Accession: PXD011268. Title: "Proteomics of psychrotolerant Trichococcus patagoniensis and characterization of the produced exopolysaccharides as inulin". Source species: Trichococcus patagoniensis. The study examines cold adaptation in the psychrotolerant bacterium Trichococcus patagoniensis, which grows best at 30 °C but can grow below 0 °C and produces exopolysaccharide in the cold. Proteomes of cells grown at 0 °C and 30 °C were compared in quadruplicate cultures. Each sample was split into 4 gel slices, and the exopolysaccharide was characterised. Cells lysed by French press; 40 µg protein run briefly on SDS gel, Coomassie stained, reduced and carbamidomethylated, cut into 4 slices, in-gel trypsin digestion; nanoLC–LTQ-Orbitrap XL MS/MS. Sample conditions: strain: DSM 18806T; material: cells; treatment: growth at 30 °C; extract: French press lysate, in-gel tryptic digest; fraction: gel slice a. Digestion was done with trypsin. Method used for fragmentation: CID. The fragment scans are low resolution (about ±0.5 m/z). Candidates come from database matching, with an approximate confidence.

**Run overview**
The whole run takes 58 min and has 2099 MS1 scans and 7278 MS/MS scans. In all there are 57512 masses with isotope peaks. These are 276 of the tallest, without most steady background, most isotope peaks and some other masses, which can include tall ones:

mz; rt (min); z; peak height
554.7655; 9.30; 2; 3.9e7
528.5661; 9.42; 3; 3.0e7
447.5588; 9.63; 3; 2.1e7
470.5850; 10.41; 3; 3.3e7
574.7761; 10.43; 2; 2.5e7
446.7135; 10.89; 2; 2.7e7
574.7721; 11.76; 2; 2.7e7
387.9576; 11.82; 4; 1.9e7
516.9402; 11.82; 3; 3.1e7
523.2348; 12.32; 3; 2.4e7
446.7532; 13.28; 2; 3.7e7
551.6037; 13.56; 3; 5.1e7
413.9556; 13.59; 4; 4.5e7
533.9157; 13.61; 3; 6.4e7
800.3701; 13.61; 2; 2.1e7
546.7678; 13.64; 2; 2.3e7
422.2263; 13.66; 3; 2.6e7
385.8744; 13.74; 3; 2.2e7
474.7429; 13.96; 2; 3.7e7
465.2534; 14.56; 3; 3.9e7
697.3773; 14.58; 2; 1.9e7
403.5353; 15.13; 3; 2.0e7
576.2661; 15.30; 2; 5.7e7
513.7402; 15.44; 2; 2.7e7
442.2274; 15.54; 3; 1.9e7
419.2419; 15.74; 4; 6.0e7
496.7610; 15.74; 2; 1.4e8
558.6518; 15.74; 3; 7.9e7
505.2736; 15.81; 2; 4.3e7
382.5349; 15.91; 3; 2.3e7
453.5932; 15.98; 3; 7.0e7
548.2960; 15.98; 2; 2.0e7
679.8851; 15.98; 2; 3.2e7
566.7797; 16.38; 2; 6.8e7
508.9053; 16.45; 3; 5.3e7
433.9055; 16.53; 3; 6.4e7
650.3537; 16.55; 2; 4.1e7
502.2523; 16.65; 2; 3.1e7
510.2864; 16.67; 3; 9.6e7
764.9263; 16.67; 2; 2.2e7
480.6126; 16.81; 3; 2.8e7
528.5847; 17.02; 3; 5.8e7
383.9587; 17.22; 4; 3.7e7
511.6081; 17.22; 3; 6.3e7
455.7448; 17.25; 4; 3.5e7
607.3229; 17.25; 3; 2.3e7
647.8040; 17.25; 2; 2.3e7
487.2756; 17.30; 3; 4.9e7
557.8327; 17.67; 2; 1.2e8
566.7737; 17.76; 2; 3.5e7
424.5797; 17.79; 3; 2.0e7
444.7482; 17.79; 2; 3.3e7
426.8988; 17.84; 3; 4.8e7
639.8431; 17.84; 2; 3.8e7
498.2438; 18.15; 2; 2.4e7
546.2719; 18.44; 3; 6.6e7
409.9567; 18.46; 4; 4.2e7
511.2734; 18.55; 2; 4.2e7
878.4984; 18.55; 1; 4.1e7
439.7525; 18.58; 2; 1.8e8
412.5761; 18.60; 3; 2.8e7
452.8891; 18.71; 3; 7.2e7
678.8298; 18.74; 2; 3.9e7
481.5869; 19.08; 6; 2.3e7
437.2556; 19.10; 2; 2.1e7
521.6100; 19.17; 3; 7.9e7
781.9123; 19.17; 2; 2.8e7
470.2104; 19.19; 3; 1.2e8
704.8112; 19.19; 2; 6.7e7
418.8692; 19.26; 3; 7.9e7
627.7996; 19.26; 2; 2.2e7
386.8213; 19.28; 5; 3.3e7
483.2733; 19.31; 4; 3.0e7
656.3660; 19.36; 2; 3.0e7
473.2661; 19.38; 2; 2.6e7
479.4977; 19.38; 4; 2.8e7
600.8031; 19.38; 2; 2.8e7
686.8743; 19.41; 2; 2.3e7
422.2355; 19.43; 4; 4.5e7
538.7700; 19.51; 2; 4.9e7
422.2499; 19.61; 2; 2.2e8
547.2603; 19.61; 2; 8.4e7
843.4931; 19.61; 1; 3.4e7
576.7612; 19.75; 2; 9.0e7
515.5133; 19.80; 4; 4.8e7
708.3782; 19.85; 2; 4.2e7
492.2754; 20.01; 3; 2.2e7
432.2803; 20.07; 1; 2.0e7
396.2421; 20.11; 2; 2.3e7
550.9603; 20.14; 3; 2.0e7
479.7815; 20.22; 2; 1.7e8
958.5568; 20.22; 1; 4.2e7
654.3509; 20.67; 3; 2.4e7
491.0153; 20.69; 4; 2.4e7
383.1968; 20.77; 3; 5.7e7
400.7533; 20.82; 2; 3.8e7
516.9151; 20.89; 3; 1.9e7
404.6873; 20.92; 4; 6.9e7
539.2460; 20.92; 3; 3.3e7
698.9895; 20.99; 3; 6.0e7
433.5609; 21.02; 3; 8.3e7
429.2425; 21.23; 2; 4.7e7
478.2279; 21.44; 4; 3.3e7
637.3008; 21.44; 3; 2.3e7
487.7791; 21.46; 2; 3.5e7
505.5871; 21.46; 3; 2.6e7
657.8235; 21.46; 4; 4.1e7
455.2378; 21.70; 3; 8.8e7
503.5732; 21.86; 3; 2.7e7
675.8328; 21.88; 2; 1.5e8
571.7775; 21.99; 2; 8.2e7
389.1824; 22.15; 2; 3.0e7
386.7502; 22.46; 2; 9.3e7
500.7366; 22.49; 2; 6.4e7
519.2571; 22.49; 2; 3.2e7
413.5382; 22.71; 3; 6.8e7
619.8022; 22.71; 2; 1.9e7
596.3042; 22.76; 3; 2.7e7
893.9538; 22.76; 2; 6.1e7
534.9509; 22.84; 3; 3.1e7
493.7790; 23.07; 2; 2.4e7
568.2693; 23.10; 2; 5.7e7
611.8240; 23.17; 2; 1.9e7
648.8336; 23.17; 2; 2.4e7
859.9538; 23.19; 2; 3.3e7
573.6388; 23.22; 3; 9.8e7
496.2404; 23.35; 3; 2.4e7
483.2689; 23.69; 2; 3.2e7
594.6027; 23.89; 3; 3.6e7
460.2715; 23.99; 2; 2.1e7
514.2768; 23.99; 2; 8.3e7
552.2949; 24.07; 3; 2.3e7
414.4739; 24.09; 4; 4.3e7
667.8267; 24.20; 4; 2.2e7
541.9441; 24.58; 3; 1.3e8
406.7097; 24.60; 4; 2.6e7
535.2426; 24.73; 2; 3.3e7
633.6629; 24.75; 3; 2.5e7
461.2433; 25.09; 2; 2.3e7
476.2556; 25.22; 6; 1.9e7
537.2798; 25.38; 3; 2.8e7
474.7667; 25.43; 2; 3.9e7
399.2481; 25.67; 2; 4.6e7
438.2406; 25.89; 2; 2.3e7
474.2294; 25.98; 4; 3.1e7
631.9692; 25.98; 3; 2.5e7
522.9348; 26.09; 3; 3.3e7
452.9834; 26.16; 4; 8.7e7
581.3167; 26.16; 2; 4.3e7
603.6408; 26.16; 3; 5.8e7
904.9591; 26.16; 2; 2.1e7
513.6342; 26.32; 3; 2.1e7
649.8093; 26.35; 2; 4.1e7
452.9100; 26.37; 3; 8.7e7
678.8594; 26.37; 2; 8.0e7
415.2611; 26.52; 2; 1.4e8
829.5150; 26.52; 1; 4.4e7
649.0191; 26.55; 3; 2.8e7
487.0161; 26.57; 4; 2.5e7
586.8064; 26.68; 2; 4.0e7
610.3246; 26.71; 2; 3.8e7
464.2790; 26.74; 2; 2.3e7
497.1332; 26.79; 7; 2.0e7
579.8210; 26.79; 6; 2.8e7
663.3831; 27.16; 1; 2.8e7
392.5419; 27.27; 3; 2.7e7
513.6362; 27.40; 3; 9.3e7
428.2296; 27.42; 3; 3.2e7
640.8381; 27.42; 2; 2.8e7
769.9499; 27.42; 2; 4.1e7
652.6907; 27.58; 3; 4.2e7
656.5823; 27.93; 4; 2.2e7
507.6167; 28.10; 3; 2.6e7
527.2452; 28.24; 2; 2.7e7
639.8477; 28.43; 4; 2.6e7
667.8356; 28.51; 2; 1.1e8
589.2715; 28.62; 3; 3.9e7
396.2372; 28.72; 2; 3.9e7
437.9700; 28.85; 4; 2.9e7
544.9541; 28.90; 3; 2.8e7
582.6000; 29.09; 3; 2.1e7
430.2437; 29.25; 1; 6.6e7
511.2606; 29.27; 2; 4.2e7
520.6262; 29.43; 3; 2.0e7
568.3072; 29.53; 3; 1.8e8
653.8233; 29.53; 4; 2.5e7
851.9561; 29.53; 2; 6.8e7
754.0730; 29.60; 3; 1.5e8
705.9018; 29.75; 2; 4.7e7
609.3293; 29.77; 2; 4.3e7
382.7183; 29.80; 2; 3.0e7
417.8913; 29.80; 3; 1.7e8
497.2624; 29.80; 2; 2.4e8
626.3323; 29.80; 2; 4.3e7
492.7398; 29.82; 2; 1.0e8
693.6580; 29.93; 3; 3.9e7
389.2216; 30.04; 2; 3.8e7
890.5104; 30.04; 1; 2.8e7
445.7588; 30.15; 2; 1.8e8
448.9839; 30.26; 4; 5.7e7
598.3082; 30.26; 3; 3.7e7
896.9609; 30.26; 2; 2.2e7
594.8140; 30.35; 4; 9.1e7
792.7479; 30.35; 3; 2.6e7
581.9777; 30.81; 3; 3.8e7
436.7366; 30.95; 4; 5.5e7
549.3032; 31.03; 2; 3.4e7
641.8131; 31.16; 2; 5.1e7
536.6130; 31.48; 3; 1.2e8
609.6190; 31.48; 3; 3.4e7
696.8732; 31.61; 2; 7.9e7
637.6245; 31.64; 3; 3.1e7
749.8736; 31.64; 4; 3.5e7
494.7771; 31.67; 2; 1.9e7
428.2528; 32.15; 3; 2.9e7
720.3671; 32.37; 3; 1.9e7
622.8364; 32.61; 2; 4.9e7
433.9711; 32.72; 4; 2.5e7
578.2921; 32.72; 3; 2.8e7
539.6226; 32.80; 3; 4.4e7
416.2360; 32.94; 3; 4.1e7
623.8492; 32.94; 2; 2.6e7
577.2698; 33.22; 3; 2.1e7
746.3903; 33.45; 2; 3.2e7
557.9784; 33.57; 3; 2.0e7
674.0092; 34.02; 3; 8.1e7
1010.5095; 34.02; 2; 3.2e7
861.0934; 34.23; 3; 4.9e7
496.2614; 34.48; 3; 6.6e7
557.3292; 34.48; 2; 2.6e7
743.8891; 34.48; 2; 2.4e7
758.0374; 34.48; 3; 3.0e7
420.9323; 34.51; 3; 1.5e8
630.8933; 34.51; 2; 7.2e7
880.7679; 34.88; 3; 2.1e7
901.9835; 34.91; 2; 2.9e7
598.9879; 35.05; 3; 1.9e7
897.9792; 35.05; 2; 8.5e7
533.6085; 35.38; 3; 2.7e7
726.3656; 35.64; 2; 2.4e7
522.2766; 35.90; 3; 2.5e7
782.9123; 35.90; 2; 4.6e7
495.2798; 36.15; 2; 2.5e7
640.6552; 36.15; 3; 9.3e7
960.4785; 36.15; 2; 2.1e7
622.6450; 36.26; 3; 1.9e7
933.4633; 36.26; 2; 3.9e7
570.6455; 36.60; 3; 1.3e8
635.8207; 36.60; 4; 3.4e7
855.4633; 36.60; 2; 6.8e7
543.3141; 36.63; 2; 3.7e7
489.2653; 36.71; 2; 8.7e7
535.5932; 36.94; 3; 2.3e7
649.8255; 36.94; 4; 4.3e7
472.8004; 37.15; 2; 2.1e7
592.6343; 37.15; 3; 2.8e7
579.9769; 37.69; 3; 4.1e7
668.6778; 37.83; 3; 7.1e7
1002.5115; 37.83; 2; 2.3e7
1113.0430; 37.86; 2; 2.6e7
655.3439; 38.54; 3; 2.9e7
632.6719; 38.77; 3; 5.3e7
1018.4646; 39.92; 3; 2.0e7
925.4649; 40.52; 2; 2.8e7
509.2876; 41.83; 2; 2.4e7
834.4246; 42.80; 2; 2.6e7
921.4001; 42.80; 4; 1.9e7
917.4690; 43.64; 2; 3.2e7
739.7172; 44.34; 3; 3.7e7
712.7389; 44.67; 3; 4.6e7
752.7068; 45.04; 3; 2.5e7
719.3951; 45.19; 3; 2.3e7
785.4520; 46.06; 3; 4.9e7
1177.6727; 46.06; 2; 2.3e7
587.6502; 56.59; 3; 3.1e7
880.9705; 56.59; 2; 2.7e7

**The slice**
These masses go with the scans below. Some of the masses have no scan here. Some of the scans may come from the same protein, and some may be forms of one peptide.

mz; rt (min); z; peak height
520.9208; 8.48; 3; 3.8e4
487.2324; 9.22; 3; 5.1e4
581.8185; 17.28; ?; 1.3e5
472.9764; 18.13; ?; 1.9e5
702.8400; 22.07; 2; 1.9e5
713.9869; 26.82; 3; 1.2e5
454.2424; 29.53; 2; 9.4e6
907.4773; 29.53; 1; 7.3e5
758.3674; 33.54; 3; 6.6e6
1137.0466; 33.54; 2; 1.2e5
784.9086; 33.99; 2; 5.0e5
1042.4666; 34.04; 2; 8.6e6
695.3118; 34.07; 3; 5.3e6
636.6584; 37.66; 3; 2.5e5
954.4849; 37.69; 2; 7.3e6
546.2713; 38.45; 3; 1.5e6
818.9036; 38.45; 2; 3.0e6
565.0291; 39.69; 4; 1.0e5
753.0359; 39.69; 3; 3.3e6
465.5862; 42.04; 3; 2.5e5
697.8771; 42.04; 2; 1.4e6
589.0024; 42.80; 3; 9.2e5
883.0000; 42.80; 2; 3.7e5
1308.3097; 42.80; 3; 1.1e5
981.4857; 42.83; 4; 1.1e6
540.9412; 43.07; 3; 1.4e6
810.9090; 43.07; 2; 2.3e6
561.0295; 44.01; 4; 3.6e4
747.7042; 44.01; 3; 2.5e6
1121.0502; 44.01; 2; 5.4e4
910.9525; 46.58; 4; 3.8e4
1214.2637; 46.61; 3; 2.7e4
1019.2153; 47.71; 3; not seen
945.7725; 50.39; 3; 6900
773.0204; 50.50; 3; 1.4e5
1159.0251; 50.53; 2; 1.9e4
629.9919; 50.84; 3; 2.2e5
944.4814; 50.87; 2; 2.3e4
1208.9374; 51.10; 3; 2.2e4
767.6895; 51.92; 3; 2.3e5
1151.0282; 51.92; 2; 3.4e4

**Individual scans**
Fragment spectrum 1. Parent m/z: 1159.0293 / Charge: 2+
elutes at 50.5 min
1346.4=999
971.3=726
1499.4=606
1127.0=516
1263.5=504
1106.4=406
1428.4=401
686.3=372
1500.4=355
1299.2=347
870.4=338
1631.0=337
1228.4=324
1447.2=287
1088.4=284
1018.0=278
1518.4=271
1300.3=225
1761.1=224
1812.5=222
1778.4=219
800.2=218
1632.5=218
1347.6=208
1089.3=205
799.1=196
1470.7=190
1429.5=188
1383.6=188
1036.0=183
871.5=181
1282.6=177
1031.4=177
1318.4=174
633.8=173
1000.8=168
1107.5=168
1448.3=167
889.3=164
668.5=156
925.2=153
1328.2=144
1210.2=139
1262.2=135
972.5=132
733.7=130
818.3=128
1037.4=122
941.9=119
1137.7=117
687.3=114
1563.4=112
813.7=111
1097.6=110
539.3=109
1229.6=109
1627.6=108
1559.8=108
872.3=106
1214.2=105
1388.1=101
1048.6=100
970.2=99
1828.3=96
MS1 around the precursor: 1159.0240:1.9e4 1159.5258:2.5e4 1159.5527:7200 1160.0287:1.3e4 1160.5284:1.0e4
Matched peaks: 686.3: y5, 799.1: y6 +L, 870.4: y7 +A, 971.3: y8 +T, 1228.4: y10 +AW, 1299.2: y11 +A, 1428.4: y12 +E, 1499.4: y13 +A, 1627.6: y14 +Q, 1812.5: y16 +GQ, 1036.0: y18++ +EE, 818.3: b7, 889.3: b8 +A, 1018.0: b9 +E, 1346.4: b12 +AAW, 1447.2: b13 +T, 1518.4: b14 +A, 1778.4: b16 +LF, 800.2: b7-H2O, 687.3: y5 iso1, 871.5: y7 iso1, 972.5: y8 iso1, 1229.6: y10 iso1, 1300.3: y11 iso1, 1347.6: b12 iso1, 1429.5: y12 iso1, 1448.3: b13 iso1, 1500.4: y13 iso1
ID: M(ox)VEEGQQAEAAWTALFNDYK
Probability: 0.99
Competing matches: none found

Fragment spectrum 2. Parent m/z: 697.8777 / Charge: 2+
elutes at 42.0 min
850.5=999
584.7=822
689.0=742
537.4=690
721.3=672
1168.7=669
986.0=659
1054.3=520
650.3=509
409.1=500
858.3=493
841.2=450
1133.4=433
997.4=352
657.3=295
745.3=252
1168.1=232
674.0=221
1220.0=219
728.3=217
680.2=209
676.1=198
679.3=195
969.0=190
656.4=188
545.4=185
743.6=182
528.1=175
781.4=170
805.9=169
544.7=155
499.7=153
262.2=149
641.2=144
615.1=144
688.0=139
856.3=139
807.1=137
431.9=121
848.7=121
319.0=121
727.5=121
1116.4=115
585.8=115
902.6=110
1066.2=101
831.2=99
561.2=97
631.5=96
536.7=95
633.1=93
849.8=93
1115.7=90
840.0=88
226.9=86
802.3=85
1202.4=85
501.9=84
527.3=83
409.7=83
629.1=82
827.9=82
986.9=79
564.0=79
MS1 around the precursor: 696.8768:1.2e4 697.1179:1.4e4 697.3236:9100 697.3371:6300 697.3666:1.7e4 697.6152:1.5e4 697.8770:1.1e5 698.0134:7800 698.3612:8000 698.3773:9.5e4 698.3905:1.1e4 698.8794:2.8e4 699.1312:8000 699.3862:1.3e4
Matched peaks: 262.2: y2 +SR, 409.1: y3 +F, 537.4: y4 +Q, 650.3: y5 +L, 721.3: y6 +A, 850.5: y7 +E, 997.4: y8 +F, 1054.3: y9 +G, 1168.7: y10 +N, 584.7: y10++, 641.2: y11++ +L, 226.9: b2 +IL, 545.4: b5 +NGF, 745.3: b7 +EA, 858.3: b8 +L, 1133.4: b10 +QF, 527.3: b5-H2O, 528.1: b5-NH3, 656.4: b6-H2O, 657.3: b6-NH3, 728.3: b7-NH3, 1116.4: b10-NH3, 689.0: prec-H2O++
ID: ILNGFEALQFSR
Probability: 0.99
Competing matches: none found

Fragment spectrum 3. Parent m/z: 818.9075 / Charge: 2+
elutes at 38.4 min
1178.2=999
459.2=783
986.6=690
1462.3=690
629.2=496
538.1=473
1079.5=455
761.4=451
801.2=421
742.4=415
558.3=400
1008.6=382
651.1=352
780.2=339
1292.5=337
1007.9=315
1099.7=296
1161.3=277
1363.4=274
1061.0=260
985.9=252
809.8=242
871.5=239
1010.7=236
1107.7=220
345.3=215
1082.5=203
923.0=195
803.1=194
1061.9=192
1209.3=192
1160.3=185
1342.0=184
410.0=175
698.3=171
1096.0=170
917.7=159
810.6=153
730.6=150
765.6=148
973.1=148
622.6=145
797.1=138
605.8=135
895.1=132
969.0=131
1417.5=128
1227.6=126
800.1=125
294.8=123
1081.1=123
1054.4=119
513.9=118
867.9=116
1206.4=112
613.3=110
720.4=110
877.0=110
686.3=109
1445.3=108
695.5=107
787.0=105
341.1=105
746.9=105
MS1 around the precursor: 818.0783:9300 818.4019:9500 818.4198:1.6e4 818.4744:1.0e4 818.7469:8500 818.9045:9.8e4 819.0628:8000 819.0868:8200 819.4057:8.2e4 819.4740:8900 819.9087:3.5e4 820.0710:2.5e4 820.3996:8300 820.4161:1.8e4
Matched peaks: 345.3: y3 +AVR, 459.2: y4 +N, 558.3: y5 +V, 629.2: y6 +A, 742.4: y7 +L, 871.5: y8 +E, 986.6: y9 +D, 1099.7: y10 +I, 1227.6: y11 +Q, 410.0: b3 +M(ox)FD, 538.1: b4 +Q, 651.1: b5 +I, 895.1: b7 +DE, 1079.5: b9 +LA, 1292.5: b11 +VN, 1363.4: b12 +A, 1082.5: y10-NH3, 1160.3: b10-H2O, 809.8: prec-H2O++
ID: M(ox)FDQIDELAVNAVR
Probability: 0.99
Competing matches: none found

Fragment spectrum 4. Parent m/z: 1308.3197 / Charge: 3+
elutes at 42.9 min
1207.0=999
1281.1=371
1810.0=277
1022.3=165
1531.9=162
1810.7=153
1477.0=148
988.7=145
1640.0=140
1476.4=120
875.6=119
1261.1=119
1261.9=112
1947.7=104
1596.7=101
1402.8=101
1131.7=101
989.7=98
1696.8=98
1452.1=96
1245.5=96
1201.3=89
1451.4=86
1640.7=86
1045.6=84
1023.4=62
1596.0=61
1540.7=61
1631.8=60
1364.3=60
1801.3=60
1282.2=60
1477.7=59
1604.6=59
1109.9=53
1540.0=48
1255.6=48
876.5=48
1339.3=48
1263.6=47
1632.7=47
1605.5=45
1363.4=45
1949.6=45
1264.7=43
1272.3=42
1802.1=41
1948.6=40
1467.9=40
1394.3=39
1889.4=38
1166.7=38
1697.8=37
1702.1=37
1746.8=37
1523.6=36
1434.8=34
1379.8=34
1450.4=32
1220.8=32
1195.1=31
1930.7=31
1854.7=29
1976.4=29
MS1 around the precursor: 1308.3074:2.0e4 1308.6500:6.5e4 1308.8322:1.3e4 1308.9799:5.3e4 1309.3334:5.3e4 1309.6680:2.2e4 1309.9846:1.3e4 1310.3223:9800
Matched peaks: 1022.3: y10, 1263.6: y12 +KL, 875.6: y16++, 988.7: y18++ +PE, 1245.5: y23++, 1281.1: y24++ +A, 1402.8: y26++ +ED, 1476.4: y27++ +F, 1604.6: y29++ +QQ, 1640.0: y30++ +A, 1207.0: y33+++ +PEL, 1261.1: y34+++ +Y, 1434.8: b13, 1947.7: b18, 1451.4: b26++, 1631.8: b29++ +PTY, 1131.7: y31+++ or b30+++, 1696.8: b30++ or y31++, 1023.4: y10 iso1, 1264.7: y12 iso1, 1948.6: b18 iso1
ID: AAYPELAQQFEDASANKLPEGWQDKLPTYEVGSAAK
Probability: 0.90
Competing matches: none found

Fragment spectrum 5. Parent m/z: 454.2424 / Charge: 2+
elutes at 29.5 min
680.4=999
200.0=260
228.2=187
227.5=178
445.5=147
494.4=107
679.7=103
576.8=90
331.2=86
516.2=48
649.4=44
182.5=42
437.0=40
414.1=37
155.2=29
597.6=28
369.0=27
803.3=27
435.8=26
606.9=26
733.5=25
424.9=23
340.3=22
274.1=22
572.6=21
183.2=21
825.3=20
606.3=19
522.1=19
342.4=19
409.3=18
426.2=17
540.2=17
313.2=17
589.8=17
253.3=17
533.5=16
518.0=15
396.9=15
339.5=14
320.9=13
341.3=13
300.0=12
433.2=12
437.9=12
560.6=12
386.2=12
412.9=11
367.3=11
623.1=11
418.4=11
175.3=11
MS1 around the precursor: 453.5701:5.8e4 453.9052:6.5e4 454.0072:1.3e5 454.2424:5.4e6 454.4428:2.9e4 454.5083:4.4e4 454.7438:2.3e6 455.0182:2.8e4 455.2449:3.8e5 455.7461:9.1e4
Matched peaks: 274.1: y2 +VR, 331.2: y3 +G, 494.4: y4 +Y, 680.4: y5 +W, 228.2: b2 +NI, 414.1: b3 +W, 733.5: b6 +YGV, 200.0: a2, 445.5: prec-H2O++
ID: NIWYGVR
Probability: 0.99
Competing matches: none found

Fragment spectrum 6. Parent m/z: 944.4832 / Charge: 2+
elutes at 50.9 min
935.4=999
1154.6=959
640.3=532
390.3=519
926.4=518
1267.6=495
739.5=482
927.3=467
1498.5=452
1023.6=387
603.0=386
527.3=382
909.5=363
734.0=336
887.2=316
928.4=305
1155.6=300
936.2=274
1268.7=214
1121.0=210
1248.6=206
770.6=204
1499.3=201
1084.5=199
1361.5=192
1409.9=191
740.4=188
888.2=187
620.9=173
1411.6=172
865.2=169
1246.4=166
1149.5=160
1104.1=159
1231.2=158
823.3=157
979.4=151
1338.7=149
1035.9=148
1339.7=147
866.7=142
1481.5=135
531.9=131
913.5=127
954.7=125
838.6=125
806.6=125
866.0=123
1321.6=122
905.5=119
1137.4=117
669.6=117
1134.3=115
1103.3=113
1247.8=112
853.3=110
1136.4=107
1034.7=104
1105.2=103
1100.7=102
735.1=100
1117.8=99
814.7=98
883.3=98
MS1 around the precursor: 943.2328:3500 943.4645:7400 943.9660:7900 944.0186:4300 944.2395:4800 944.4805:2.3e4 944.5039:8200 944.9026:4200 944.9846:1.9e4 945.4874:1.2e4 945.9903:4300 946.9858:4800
Matched peaks: 390.3: y4, 527.3: y5 +H, 640.3: y6 +L, 739.5: y7 +V, 909.5: y9 +GI, 1023.6: y10 +N, 1154.6: y11 +M, 1267.6: y12 +I, 1338.7: y13 +A, 1409.9: y14 +A, 806.6: y16++ +AM, 865.2: b8, 979.4: b9 +N, 1149.5: b11 +GI, 1248.6: b12 +V, 935.4: prec-H2O++, 740.4: y7 iso1, 1155.6: y11 iso1, 1268.7: y12 iso1, 1339.7: y13 iso1
ID: EFAMAAIMNGIVLHGGTR
Probability: 0.99
Competing matches: none found

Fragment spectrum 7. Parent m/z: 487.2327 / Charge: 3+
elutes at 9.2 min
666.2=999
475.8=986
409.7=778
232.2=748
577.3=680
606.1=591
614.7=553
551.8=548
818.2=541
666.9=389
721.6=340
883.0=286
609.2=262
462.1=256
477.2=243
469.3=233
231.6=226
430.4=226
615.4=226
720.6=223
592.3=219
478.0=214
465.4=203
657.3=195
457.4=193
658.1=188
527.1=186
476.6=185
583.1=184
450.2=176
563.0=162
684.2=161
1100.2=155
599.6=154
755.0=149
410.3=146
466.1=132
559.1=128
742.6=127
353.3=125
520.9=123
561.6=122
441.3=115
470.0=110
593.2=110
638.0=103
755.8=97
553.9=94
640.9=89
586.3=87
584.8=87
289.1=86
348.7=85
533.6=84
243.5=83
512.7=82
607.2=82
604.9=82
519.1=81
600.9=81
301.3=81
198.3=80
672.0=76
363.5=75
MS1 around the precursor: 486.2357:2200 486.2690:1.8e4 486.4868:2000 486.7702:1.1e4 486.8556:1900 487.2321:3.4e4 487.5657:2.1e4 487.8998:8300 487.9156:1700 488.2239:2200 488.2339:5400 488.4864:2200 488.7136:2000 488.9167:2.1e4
Matched peaks: 232.2: y2 +GR, 577.3: y5 +TED, 353.3: y6++ +K, 551.8: y9++ +AYY, 609.2: y10++ +D, 666.2: y11++ +N, 592.3: b5, 614.7: b10++, 593.2: b5 iso1
ID: KNDAYYKTEDGR
Probability: 0.99
Competing matches: none found

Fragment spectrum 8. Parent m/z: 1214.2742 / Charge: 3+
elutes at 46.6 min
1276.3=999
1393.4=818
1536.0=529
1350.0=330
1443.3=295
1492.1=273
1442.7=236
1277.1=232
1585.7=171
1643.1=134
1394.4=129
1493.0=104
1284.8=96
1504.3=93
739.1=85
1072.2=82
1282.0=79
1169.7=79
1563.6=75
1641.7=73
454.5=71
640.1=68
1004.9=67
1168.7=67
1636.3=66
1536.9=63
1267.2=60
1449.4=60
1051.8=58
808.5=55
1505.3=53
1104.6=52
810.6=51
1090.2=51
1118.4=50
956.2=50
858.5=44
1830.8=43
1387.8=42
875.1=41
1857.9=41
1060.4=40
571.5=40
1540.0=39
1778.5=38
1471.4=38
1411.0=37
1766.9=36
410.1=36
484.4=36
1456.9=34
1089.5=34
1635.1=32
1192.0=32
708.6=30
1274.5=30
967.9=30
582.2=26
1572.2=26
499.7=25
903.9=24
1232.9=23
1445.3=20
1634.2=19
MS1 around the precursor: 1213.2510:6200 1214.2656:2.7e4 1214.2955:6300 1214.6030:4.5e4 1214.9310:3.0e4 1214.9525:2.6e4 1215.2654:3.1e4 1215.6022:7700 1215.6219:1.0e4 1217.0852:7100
Matched peaks: 858.5: y16++, 1276.3: y23++, 1350.0: y24++ +M(ox), 1393.4: y25++ +S, 1442.7: y26++ +V, 1492.1: y27++ +V, 1536.0: y28++ +S, 1585.7: y29++ +V, 1643.1: y30++ +D, 1274.5: b13, 1267.2: y23-H2O++
ID: EAGVDVSVVSM(ox)PSFDLFEAQDAAYKEQVLPGAVR
Probability: 0.90
Competing matches: none found

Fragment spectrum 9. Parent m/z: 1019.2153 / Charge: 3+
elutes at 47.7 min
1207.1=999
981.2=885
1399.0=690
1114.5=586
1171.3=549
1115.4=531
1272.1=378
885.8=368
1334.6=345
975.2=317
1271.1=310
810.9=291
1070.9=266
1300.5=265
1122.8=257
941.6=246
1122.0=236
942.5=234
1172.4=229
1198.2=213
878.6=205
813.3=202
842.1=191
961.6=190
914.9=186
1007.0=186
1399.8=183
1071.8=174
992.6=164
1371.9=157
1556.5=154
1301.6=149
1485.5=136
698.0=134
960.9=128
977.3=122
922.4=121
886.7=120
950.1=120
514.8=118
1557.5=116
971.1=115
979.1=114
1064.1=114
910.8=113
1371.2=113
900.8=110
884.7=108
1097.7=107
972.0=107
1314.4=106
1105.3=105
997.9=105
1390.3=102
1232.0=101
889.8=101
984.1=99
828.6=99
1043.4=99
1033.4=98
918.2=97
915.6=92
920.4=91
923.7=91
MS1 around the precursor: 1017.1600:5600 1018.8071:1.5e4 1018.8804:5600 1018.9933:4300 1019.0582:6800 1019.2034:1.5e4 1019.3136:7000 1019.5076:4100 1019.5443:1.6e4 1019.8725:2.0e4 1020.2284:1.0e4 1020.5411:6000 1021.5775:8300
Matched peaks: 813.3: y7, 941.6: y8 +K, 1300.5: y11 +ETE, 914.9: y16++, 1007.0: y18++ +AI, 1070.9: y19++ +K, 1171.3: y21++ +IS, 1207.1: y22++ +A, 1271.1: y23++ +E, 885.8: y24+++ +L, 981.2: y27+++ +GND, 1043.4: b10, 1485.5: b14, 1556.5: b15 +A, 878.6: b17++ +KA, 1122.0: b21++, 1334.6: b25++, 889.8: b25+++, 1399.0: b26++ +E, 698.0: b7-NH3, 1114.5: y20++ or b11, 1301.6: y11 iso1, 1557.5: b15 iso1
ID: DGNDLEAISKAIEEAKAETEKPTLIEIK
Probability: 0.99
Competing matches: none found

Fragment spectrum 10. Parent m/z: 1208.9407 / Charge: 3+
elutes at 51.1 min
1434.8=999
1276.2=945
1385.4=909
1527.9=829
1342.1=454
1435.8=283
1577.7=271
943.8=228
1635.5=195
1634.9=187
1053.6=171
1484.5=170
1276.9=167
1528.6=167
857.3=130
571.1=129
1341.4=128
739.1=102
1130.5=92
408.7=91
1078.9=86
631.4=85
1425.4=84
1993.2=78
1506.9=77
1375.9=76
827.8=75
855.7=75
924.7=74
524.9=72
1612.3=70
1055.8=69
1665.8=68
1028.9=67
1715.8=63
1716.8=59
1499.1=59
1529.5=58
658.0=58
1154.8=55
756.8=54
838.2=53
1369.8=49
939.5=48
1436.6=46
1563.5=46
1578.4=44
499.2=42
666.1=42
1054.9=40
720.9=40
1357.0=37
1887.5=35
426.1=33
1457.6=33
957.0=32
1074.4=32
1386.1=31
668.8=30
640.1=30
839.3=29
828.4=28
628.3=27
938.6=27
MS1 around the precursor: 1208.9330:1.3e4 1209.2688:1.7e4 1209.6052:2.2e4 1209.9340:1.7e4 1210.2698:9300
Compared with scan 8, this peptide measures about 16.00 Da lighter. Recurring here: scan 8's y23++. Moved by the same mass, divided by the ion's charge: scan 8's y24++ to 1342.1, y25++ to 1385.4, y26++ to 1434.8, y27++ to 1484.5, y28++ to 1527.9.
Matched peaks: 499.2: y5, 666.1: y12++, 1715.8: y16, 1276.2: y23++, 1342.1: y24++ +M, 1385.4: y25++ +S, 1434.8: y26++ +V, 957.0: y26+++, 1484.5: y27++ +V, 1527.9: y28++ +S, 1577.7: y29++ +V, 1634.9: y30++ +D, 571.1: b6, 1074.4: b11, 1054.9: b20++, 1457.6: b27++, 1612.3: b30++ +VLP, 1716.8: y16 iso1
ID: EAGVDVSVVSMPSFDLFEAQDAAYKEQVLPGAVR
Probability: 0.90
Competing matches: none found

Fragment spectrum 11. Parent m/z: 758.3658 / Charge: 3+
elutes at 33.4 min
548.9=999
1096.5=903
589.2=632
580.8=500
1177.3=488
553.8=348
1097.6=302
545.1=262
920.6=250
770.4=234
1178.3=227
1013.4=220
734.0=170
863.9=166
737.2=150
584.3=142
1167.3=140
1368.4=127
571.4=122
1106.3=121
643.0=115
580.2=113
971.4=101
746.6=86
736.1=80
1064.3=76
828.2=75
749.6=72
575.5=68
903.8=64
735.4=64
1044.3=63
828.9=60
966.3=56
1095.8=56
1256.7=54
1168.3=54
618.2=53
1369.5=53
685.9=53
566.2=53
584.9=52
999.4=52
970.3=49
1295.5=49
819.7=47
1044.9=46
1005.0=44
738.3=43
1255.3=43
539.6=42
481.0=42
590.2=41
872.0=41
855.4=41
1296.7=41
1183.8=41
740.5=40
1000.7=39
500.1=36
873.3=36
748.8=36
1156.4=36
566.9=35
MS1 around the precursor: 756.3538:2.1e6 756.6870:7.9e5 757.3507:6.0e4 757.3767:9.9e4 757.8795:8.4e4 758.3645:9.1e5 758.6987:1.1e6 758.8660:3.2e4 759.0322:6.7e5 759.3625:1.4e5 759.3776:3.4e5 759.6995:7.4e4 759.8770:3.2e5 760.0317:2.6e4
Matched peaks: 618.2: y5, 999.4: y8 +M(ox)AY, 1096.5: y9 +P, 548.9: y9++, 1167.3: y10 +A, 584.3: y10++, 1295.5: y12 +GA, 770.4: y14++ +PM(ox), 903.8: y17++ +PGL, 1000.7: y19++ +GH, 1044.3: y20++ +S, 734.0: b8, 1106.3: b12, 553.8: b12++, 1177.3: b13 +A, 589.2: b13++, 746.6: b16++ +PM(ox)A, 828.2: b17++ +Y, 863.9: b18++ +A, 920.6: b19++ +L, 1013.4: b20++ +W, 580.2: b13-H2O++, 545.1: b12-NH3++ or b12-H2O++, 1097.6: y9 iso1, 1168.3: y10 iso1, 1178.3: b13 iso1, 1296.7: y12 iso1
ID: ANSGHPGLPM(ox)GAAPM(ox)AYALWTK
Probability: 0.99
Competing matches: none found

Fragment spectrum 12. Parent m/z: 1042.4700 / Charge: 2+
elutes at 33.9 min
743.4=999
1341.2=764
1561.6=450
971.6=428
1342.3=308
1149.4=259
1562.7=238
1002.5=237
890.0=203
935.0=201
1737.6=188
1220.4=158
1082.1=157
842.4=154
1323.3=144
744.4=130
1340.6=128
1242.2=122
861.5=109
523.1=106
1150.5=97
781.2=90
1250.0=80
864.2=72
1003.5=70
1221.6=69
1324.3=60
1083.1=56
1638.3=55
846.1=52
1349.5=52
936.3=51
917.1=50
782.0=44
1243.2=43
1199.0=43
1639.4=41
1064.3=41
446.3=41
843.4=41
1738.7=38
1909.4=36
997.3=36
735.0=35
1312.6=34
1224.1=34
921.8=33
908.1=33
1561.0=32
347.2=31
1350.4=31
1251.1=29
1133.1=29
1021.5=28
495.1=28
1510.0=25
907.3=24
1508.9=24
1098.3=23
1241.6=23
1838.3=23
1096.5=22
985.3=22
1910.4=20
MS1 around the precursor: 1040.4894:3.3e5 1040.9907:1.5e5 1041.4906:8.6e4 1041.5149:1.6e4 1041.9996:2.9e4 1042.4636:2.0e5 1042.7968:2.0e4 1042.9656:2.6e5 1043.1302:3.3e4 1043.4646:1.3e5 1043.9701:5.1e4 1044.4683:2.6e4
Matched peaks: 347.2: y3 +TAR, 446.3: y4 +V, 743.4: y7 +PAE, 842.4: y8 +V, 1002.5: y9 +C(cam), 1149.4: y10 +F, 1220.4: y11 +A, 1349.5: y12 +E, 1561.6: y14 +PD, 781.2: y14++, 861.5: y15++ +C(cam), 890.0: y16++ +G, 971.6: y17++ +Y, 523.1: b5, 735.0: b7 +PD, 864.2: b8 +E, 935.0: b9 +A, 1082.1: b10 +F, 1242.2: b11 +C(cam), 1341.2: b12 +V, 1737.6: b16, 985.3: y9-NH3, 846.1: b8-H2O, 1064.3: b10-H2O, 1323.3: b12-H2O, 495.1: a5, 907.3: a9, 744.4: y7 iso1, 843.4: y8 iso1, 1003.5: y9 iso1, 1083.1: b10 iso1, 1150.5: y10 iso1, 1221.6: y11 iso1, 1243.2: b11 iso1, 1324.3: b12-H2O iso1, 1342.3: b12 iso1, 1350.4: y12 iso1, 1562.7: y14 iso1, 1738.7: b16 iso1
ID: AAYGC(cam)PDEAFC(cam)VPAEVTAR
Probability: 0.99
Competing matches: none found

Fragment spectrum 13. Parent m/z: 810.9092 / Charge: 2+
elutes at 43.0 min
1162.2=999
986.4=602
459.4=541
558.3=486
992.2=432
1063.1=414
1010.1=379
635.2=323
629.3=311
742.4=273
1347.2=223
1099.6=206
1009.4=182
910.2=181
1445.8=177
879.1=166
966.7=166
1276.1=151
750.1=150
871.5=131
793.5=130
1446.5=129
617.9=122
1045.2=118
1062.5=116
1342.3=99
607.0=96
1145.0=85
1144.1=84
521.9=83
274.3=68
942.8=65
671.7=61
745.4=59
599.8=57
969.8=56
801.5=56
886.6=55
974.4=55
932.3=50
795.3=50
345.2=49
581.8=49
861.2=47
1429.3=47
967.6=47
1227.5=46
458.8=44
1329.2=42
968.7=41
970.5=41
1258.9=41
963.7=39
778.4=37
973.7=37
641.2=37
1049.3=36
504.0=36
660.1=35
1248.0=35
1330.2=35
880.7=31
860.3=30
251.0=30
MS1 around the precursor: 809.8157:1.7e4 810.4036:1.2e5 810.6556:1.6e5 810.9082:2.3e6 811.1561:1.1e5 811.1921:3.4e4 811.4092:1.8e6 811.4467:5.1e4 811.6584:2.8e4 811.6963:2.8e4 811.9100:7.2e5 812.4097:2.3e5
Compared with scan 3, this peptide measures about 16.00 Da lighter. Recurring here: that scan's y4, y5, y6, y7, y8, y9, y10 and y11. Moved by the same mass: scan 3's b4 to 521.9, b5 to 635.2, b7 to 879.1, b9 to 1063.1, b12 to 1347.2.
Matched peaks: 345.2: y3 +AVR, 459.4: y4 +N, 558.3: y5 +V, 629.3: y6 +A, 742.4: y7 +L, 871.5: y8 +E, 986.4: y9 +D, 1099.6: y10 +I, 1227.5: y11 +Q, 1342.3: y12 +D, 671.7: y12++, 745.4: y13++ +F, 521.9: b4, 635.2: b5 +I, 750.1: b6 +D, 879.1: b7 +E, 992.2: b8 +L, 1063.1: b9 +A, 1162.2: b10 +V, 1347.2: b12 +NA, 1446.5: b13 +V, 504.0: b4-H2O, 617.9: b5-NH3, 861.2: b7-H2O, 974.4: b8-H2O, 1045.2: b9-H2O, 251.0: a2, 607.0: a5
ID: MFDQIDELAVNAVR
Probability: 0.99
Competing matches: none found

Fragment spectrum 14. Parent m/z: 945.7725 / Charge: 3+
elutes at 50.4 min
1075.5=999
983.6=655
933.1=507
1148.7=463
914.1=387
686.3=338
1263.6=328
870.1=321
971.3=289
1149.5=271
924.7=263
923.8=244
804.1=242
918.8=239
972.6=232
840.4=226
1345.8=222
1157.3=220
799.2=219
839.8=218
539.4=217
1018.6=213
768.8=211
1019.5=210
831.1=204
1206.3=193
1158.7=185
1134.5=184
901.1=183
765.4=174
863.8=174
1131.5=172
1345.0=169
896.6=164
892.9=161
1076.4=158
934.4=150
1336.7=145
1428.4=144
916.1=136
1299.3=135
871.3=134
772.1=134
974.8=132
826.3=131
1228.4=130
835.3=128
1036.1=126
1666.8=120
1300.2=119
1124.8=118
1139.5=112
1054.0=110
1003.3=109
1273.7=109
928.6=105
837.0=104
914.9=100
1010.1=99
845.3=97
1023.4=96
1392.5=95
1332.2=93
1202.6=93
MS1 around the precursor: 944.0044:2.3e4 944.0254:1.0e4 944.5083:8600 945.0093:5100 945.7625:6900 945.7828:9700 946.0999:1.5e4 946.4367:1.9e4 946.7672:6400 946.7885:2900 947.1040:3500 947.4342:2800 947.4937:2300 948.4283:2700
Against scan 1, this peptide measures about 518.25 Da heavier. Shared peaks include that scan's y5, y6, y7, y10, y11, y12 and y18++.
Matched peaks: 686.3: y5, 799.2: y6 +L, 870.1: y7 +A, 1157.3: y9 +WT, 1228.4: y10 +A, 1299.3: y11 +A, 1428.4: y12 +E, 1036.1: y18++, 1023.4: b8, 768.8: b13++, 804.1: b14++ +A, 839.8: b15++ +A, 933.1: b16++ +W, 983.6: b17++ +T, 1075.5: b19++ +AL, 1148.7: b20++ +F, 1206.3: b21++ +N, 1263.6: b22++ +D, 923.8: b16-H2O++, 971.3: y8 or y17++, 1345.0: b23++ or y23++, 871.3: y7 iso1, 1300.2: y11 iso1
ID: FNEKM(ox)VEEGQQAEAAWTALFNDYK
Probability: 0.99
Competing matches: none found

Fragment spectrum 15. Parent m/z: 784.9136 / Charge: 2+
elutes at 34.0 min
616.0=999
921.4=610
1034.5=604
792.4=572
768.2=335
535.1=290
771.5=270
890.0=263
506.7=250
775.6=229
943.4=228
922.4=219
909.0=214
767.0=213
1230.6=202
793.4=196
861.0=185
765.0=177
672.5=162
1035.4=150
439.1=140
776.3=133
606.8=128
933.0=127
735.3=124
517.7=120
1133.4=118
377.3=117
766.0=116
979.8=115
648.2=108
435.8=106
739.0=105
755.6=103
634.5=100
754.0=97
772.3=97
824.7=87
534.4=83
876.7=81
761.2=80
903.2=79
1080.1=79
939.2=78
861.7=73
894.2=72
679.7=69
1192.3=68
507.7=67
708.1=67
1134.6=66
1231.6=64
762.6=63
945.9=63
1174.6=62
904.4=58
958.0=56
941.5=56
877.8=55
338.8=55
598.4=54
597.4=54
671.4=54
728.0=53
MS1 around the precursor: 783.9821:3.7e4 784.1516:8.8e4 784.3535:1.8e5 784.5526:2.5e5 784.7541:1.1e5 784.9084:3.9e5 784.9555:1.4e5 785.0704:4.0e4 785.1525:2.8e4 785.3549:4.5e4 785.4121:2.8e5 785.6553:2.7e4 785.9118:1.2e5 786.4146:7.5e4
Matched peaks: 735.3: y6, 792.4: y7 +G, 921.4: y8 +E, 1034.5: y9 +L, 517.7: y9++, 1133.4: y10 +V, 1230.6: y11 +P, 616.0: y11++, 672.5: y12++ +L, 535.1: b5, 648.2: b6 +L, 904.4: y8-NH3, 1174.6: b11-H2O, 793.4: y7 iso1, 922.4: y8 iso1, 1035.4: y9 iso1, 1231.6: y11 iso1
ID: (pyro)-QNLPVLEGTKEMAR
Probability: 0.99
Competing matches: none found

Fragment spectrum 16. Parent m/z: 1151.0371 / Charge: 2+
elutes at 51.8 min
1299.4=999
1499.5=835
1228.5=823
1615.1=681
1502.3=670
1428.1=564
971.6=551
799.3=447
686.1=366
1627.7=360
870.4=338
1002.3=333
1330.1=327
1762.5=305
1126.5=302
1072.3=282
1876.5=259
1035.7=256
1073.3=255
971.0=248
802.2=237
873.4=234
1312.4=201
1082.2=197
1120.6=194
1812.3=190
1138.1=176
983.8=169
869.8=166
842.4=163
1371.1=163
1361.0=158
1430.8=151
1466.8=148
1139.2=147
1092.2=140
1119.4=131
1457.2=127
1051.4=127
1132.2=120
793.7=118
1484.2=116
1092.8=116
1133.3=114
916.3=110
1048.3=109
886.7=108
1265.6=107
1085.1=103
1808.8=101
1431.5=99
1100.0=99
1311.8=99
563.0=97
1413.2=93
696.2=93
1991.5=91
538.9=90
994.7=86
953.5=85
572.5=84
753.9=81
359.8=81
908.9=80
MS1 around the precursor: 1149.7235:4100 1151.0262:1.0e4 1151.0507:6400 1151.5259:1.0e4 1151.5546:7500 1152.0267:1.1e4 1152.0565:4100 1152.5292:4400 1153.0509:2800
Relative to scan 1, this peptide measures about 15.98 Da lighter. Recurring here: that scan's y5, y6, y7, y10, y11, y13, y14 and y18++. Shifted by that mass: that scan's b7 to 802.2, b8 to 873.4, b9 to 1002.3, b13 to 1431.5, b14 to 1502.3.
Matched peaks: 538.9: y4, 686.1: y5 +F, 799.3: y6 +L, 870.4: y7 +A, 1228.5: y10 +AWT, 1299.4: y11 +A, 1499.5: y13 +AE, 1627.7: y14 +Q, 1035.7: y18++, 359.8: b3 +MVE, 802.2: b7, 873.4: b8 +A, 1002.3: b9 +E, 1431.5: b13, 1502.3: b14 +A, 1762.5: b16 +LF, 1876.5: b17 +N, 1991.5: b18 +D, 1312.4: b12-H2O, 971.6: y17++ or y8
ID: MVEEGQQAEAAWTALFNDYK
Probability: 0.99
Competing matches: none found

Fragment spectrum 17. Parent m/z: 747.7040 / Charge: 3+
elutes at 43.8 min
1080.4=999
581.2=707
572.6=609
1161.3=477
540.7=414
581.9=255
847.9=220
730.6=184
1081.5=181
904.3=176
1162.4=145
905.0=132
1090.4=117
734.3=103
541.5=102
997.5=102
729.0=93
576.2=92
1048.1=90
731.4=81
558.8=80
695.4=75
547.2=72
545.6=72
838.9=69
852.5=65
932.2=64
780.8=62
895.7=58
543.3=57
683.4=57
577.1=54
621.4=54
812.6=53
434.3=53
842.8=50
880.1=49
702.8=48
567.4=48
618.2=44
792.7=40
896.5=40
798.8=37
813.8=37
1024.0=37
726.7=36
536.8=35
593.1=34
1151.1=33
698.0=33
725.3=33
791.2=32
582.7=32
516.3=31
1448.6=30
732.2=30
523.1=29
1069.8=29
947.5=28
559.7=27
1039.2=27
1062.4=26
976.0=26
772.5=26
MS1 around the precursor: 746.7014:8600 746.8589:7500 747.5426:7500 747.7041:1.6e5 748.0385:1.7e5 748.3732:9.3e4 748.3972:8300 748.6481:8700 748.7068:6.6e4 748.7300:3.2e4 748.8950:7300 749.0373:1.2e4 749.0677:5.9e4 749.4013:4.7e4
Relative to scan 11, the neutral mass is about 31.99 Da lighter. The peaks in common include that scan's b8 and y5. Shifted by that mass, divided by the ion's charge: that scan's b16++ to 730.6, b18++ to 847.9, b19++ to 904.3, b20++ to 997.5.
Matched peaks: 547.2: y4, 618.2: y5 +A, 852.5: y7 +AY, 1080.4: y9 +PM, 540.7: y9++, 576.2: y10++ +A, 734.3: b8, 1090.4: b12, 545.6: b12++, 1161.3: b13 +A, 581.2: b13++, 695.4: b15++ +PM, 730.6: b16++ +A, 847.9: b18++ +YA, 904.3: b19++ +L, 997.5: b20++ +W, 1048.1: b21++ +T, 572.6: b13-H2O++ or b13-NH3++, 1081.5: y9 iso1, 1162.4: b13 iso1
ID: ANSGHPGLPMGAAPMAYALWTK
Probability: 0.99
Competing matches: none found

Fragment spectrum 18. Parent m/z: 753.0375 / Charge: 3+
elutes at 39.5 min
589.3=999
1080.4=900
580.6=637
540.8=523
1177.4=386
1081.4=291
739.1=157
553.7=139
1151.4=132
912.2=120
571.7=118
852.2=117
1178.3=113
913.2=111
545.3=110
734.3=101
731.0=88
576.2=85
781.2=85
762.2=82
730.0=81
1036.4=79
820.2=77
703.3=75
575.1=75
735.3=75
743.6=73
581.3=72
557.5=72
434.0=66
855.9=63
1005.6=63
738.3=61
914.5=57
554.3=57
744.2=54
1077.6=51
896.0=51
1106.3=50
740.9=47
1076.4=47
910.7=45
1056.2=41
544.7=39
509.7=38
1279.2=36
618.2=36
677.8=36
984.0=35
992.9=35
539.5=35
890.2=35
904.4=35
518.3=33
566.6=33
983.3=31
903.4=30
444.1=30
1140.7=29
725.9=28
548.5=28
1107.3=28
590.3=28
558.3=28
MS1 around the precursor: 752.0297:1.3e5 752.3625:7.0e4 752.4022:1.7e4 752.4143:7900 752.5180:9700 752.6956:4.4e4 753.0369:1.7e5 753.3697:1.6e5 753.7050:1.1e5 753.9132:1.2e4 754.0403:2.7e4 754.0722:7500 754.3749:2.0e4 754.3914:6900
Against scan 11, this peptide measures about 15.98 Da lighter. Shared peaks include that scan's b8, b12, b12++, b13, b13++ and y5. Moved by the same mass, divided by the ion's charge: that scan's b16++ to 739.1, b17++ to 820.2, b18++ to 855.9, b19++ to 912.2, y8 to 983.3.
Matched peaks: 434.0: y3 +WTK, 618.2: y5 +AL, 781.2: y6 +Y, 852.2: y7 +A, 983.3: y8 +M, 1080.4: y9 +P, 540.8: y9++, 1151.4: y10 +A, 576.2: y10++, 762.2: y14++, 896.0: y17++ +PGL, 992.9: y19++ +GH, 1036.4: y20++ +S, 734.3: b8, 1106.3: b12, 553.7: b12++, 1177.4: b13 +A, 589.3: b13++, 703.3: b15++ +PM, 739.1: b16++ +A, 820.2: b17++ +Y, 855.9: b18++ +A, 912.2: b19++ +L, 580.6: b13-NH3++ or b13-H2O++, 730.0: b16-H2O++ or b16-NH3++, 1081.4: y9 iso1, 1107.3: b12 iso1, 1178.3: b13 iso1
ID: ANSGHPGLPM(ox)GAAPMAYALWTK
Probability: 0.99
Competing matches: none found

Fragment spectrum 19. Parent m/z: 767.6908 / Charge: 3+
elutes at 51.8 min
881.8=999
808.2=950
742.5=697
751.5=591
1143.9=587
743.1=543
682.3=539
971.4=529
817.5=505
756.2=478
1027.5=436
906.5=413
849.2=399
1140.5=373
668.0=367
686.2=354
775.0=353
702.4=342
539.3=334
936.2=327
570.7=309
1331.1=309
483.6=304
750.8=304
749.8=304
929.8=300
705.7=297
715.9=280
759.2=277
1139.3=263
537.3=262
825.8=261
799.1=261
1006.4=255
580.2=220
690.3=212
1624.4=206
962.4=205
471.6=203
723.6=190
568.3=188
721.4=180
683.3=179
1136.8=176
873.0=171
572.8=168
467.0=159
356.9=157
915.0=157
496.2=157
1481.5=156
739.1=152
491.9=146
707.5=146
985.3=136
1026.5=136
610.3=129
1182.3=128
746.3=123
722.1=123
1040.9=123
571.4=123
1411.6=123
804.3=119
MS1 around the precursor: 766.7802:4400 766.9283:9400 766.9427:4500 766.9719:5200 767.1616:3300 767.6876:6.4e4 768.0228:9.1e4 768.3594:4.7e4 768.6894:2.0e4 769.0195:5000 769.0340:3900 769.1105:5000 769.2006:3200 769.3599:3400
Relative to scan 14, this peptide measures about 534.25 Da lighter. Shared peaks include that scan's y5. Shifted by that mass, divided by the ion's charge: that scan's b14++ to 537.3 (b10++ here), b15++ to 572.8 (b11++ here), b19++ to 808.2 (b15++ here), b20++ to 881.8 (b16++ here).
Matched peaks: 539.3: y4, 686.2: y5 +F, 971.4: y8 +TAL, 750.8: y13++, 537.3: b10++, 572.8: b11++ +A, 808.2: b15++, 881.8: b16++ +F, 962.4: y17-H2O++, 985.3: b9-NH3, 707.5: b13-H2O++, 743.1: b14-H2O++, 873.0: b16-H2O++, 929.8: b17-H2O++, 799.1: y6 or b15-H2O++
ID: MVEEGQQAEAAWTALFNDYK
Probability: 0.90
Competing matches: none found

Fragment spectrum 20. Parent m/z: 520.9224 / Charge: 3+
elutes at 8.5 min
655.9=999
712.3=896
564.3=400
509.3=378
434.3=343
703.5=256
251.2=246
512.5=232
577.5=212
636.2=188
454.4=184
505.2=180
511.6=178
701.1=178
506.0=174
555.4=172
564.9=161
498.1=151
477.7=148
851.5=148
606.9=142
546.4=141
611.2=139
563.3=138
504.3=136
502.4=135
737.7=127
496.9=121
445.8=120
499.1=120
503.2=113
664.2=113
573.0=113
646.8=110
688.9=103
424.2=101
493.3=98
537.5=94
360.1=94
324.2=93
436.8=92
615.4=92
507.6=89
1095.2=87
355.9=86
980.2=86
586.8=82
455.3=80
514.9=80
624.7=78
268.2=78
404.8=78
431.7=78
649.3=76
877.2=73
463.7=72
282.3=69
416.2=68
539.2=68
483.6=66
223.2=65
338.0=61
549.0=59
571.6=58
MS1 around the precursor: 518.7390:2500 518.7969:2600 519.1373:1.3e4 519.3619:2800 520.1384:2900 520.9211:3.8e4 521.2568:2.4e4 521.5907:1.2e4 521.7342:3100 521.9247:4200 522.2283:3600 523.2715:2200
Matched peaks: 434.3: y4, 636.2: y6 +SD, 851.5: y8 +NT, 655.9: y12++, 712.3: y13++ +I, 251.2: b2 +HI, 338.0: b3 +S, 355.9: b6++ +KDE, 564.3: b10++, 664.2: b12++ +LS, 416.2: y4-H2O, 539.2: y10-H2O++, 563.3: b5-H2O, 454.4: b8-H2O++, 555.4: b10-H2O++, 223.2: a2
ID: HISKDENTSDLSSK
Probability: 0.99
Competing matches: none found

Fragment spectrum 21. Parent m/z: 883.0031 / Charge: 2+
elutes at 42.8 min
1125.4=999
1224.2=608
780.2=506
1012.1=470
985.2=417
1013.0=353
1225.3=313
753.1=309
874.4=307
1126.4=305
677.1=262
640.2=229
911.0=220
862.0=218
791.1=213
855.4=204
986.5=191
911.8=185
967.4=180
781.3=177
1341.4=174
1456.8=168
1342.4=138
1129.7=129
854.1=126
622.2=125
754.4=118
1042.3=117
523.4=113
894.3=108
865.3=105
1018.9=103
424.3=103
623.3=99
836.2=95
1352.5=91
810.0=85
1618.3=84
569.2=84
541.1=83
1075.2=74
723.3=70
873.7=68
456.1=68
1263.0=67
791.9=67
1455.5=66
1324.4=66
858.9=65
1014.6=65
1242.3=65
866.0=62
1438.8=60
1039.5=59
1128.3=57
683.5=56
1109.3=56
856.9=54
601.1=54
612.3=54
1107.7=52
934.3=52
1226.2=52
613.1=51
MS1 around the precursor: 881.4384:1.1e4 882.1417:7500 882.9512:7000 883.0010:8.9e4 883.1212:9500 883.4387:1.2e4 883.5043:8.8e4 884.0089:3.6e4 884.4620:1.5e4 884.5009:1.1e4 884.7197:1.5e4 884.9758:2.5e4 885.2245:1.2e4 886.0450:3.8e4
Matched peaks: 723.3: y6, 780.2: y7 +G, 911.0: y8 +M, 456.1: y8++, 1012.1: y9 +T, 1125.4: y10 +L, 1224.2: y11 +V, 1352.5: y12 +K, 791.1: y14++ +LD, 541.1: b5, 640.2: b6 +V, 753.1: b7 +L, 854.1: b8 +T, 985.2: b9 +M, 1042.3: b10 +G, 1242.3: b12 +TV, 1341.4: b13 +V, 1455.5: b14 +N, 836.2: b8-H2O, 967.4: b9-H2O, 1324.4: b13-NH3, 622.2: y5 or b6-H2O, 873.7: prec-H2O++, 781.3: y7 iso1, 1013.0: y9 iso1, 1126.4: y10 iso1, 1225.3: y11 iso1, 1342.4: b13 iso1
ID: AILDKVLTMGTVVNYK
Probability: 0.99
Competing matches: none found

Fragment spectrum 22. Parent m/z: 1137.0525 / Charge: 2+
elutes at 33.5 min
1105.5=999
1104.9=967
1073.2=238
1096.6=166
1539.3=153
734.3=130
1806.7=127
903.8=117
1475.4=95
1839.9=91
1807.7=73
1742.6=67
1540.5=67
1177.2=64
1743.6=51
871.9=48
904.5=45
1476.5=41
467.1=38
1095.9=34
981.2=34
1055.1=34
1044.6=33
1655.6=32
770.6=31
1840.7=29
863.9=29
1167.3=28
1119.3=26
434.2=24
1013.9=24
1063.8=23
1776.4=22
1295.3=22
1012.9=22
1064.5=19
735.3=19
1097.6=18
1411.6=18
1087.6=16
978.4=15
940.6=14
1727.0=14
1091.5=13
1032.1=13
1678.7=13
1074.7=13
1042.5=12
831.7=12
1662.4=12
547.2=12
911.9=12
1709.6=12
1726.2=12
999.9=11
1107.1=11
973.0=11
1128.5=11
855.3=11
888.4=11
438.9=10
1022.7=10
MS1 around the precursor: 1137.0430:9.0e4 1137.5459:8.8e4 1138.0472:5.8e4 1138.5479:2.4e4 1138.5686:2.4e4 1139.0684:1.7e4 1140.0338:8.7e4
The same neutral mass as scan 11, in a different charge state and at about the same time. The peaks in common include that scan's b8, b13, b18++, y9, y10, y17++ and y20++.
Matched peaks: 434.2: y3 +WTK, 1096.6: y9, 1167.3: y10 +A, 1539.3: y14, 1806.7: y17 +PGL, 903.8: y17++, 1044.6: y20++ +SGH, 467.1: b5, 734.3: b8 +PGL, 1177.2: b13, 1655.6: b17, 863.9: b18++ +A, 1839.9: b19 +L, 1475.4: b16-NH3, 735.3: b8 iso1, 1097.6: y9 iso1, 1476.5: b16-NH3 iso1, 1540.5: y14 iso1, 1807.7: y17 iso1, 1840.7: b19 iso1
ID: ANSGHPGLPM(ox)GAAPM(ox)AYALWTK
Probability: 0.99
Competing matches: none found

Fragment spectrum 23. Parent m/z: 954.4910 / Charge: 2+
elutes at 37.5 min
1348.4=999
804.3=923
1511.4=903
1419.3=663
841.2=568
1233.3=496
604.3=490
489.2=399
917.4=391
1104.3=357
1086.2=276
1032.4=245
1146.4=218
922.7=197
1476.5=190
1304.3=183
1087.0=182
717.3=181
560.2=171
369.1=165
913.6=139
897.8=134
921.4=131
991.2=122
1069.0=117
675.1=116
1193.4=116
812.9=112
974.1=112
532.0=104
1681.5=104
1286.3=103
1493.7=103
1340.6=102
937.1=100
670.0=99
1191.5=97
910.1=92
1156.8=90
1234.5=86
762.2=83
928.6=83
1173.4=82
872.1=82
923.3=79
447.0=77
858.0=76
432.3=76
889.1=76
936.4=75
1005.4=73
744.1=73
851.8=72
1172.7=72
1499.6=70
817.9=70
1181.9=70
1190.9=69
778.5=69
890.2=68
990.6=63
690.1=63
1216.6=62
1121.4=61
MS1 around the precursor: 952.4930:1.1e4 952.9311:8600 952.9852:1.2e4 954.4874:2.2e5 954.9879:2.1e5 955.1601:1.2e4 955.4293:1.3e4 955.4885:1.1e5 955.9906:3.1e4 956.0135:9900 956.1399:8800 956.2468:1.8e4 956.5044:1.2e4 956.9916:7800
Matched peaks: 432.3: y4, 489.2: y5 +G, 604.3: y6 +D, 717.3: y7 +L, 804.3: y8 +S, 917.4: y9 +I, 1032.4: y10 +D, 1146.4: y11 +N, 1233.3: y12 +S, 1348.4: y13 +D, 1511.4: y14 +Y, 812.9: y15++ +L, 1681.5: y16 +G, 841.2: y16++, 897.8: y17++ +I, 560.2: b5, 675.1: b6 +D, 762.2: b7 +S, 991.2: b9 +ND, 1104.3: b10 +I, 1191.5: b11 +S, 1304.3: b12 +L, 1419.3: b13 +D, 1476.5: b14 +G, 1216.6: y12-NH3, 744.1: b7-H2O, 1173.4: b11-H2O, 369.1: a4, 532.0: a5, 1234.5: y12 iso1
ID: LIGLYDSNDISLDGPTSK
Probability: 0.99
Competing matches: none found

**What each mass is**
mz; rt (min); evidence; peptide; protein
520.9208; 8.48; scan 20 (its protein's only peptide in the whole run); HISKDENTSDLSSK; fabH (rests on one peptide)
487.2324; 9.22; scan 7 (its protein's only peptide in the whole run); KNDAYYKTEDGR; SNF2 family DNA or RNA helicase (A0A2T5IKA2) (rests on one peptide)
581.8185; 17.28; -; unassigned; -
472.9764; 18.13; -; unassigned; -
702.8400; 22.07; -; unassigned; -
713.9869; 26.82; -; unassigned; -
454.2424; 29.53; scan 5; NIWYGVR; Transketolase (A0A2T5ID67)
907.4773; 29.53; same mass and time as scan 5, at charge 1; NIWYGVR; Transketolase (A0A2T5ID67)
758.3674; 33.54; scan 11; ANSGHPGLPM(ox)GAAPM(ox)AYALWTK; Transketolase (A0A2T5ID67)
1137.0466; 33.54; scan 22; ANSGHPGLPM(ox)GAAPM(ox)AYALWTK; Transketolase (A0A2T5ID67)
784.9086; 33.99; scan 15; (pyro)-QNLPVLEGTKEMAR; Transketolase (A0A2T5ID67)
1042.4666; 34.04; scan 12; AAYGC(cam)PDEAFC(cam)VPAEVTAR; Transketolase (A0A2T5ID67)
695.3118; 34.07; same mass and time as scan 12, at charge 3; AAYGC(cam)PDEAFC(cam)VPAEVTAR; Transketolase (A0A2T5ID67)
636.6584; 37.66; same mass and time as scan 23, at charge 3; LIGLYDSNDISLDGPTSK; Transketolase (A0A2T5ID67)
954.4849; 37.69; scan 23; LIGLYDSNDISLDGPTSK; Transketolase (A0A2T5ID67)
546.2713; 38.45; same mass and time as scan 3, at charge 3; M(ox)FDQIDELAVNAVR; Transketolase (A0A2T5ID67)
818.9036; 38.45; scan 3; M(ox)FDQIDELAVNAVR; Transketolase (A0A2T5ID67)
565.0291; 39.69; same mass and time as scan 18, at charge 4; ANSGHPGLPM(ox)GAAPMAYALWTK; Transketolase (A0A2T5ID67)
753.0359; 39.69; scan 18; ANSGHPGLPM(ox)GAAPMAYALWTK; Transketolase (A0A2T5ID67)
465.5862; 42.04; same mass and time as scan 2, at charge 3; ILNGFEALQFSR; LytR family transcriptional attenuator (A0A2T5IQC6)
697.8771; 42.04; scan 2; ILNGFEALQFSR; LytR family transcriptional attenuator (A0A2T5IQC6)
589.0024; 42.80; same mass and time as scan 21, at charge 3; AILDKVLTMGTVVNYK; LytR family transcriptional attenuator (A0A2T5IQC6)
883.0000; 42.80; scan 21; AILDKVLTMGTVVNYK; LytR family transcriptional attenuator (A0A2T5IQC6)
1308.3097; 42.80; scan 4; AAYPELAQQFEDASANKLPEGWQDKLPTYEVGSAAK; Transketolase (A0A2T5ID67)
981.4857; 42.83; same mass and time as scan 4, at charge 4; AAYPELAQQFEDASANKLPEGWQDKLPTYEVGSAAK; Transketolase (A0A2T5ID67)
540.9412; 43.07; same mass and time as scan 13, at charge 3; MFDQIDELAVNAVR; Transketolase (A0A2T5ID67)
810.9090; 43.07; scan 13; MFDQIDELAVNAVR; Transketolase (A0A2T5ID67)
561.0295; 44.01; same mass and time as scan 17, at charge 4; ANSGHPGLPMGAAPMAYALWTK; Transketolase (A0A2T5ID67)
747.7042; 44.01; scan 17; ANSGHPGLPMGAAPMAYALWTK; Transketolase (A0A2T5ID67)
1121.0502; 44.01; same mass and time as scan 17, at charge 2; ANSGHPGLPMGAAPMAYALWTK; Transketolase (A0A2T5ID67)
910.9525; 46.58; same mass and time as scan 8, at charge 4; EAGVDVSVVSM(ox)PSFDLFEAQDAAYKEQVLPGAVR; Transketolase (A0A2T5ID67)
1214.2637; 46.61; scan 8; EAGVDVSVVSM(ox)PSFDLFEAQDAAYKEQVLPGAVR; Transketolase (A0A2T5ID67)
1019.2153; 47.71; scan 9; DGNDLEAISKAIEEAKAETEKPTLIEIK; Transketolase (A0A2T5ID67)
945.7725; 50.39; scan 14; FNEKM(ox)VEEGQQAEAAWTALFNDYK; Transketolase (A0A2T5ID67)
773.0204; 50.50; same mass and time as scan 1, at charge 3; M(ox)VEEGQQAEAAWTALFNDYK; Transketolase (A0A2T5ID67)
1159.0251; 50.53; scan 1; M(ox)VEEGQQAEAAWTALFNDYK; Transketolase (A0A2T5ID67)
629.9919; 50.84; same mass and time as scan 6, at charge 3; EFAMAAIMNGIVLHGGTR; Transketolase (A0A2T5ID67)
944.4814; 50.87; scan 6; EFAMAAIMNGIVLHGGTR; Transketolase (A0A2T5ID67)
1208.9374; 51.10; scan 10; EAGVDVSVVSMPSFDLFEAQDAAYKEQVLPGAVR; Transketolase (A0A2T5ID67)
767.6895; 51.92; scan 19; MVEEGQQAEAAWTALFNDYK; Transketolase (A0A2T5ID67)
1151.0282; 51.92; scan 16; MVEEGQQAEAAWTALFNDYK; Transketolase (A0A2T5ID67)

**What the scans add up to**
- Scans 1, 3, 4, 5, 6, 8, 9, 10, 11, 12, 13, 14, 15, 16, 17, 18, 19, 22 and 23: 12 peptides of Transketolase (C8U37_12017, A0A2T5ID67). These scans cover residues 1-14, 24-45, 180-197, 219-246, 276-354, 404-428, 521-534 and 575-608 of its 667 residues.
- Scans 2 and 21: 2 peptides of LytR family transcriptional attenuator (C8U37_102135, A0A2T5IQC6). These scans cover residues 204-215 and 237-252 of its 406 residues.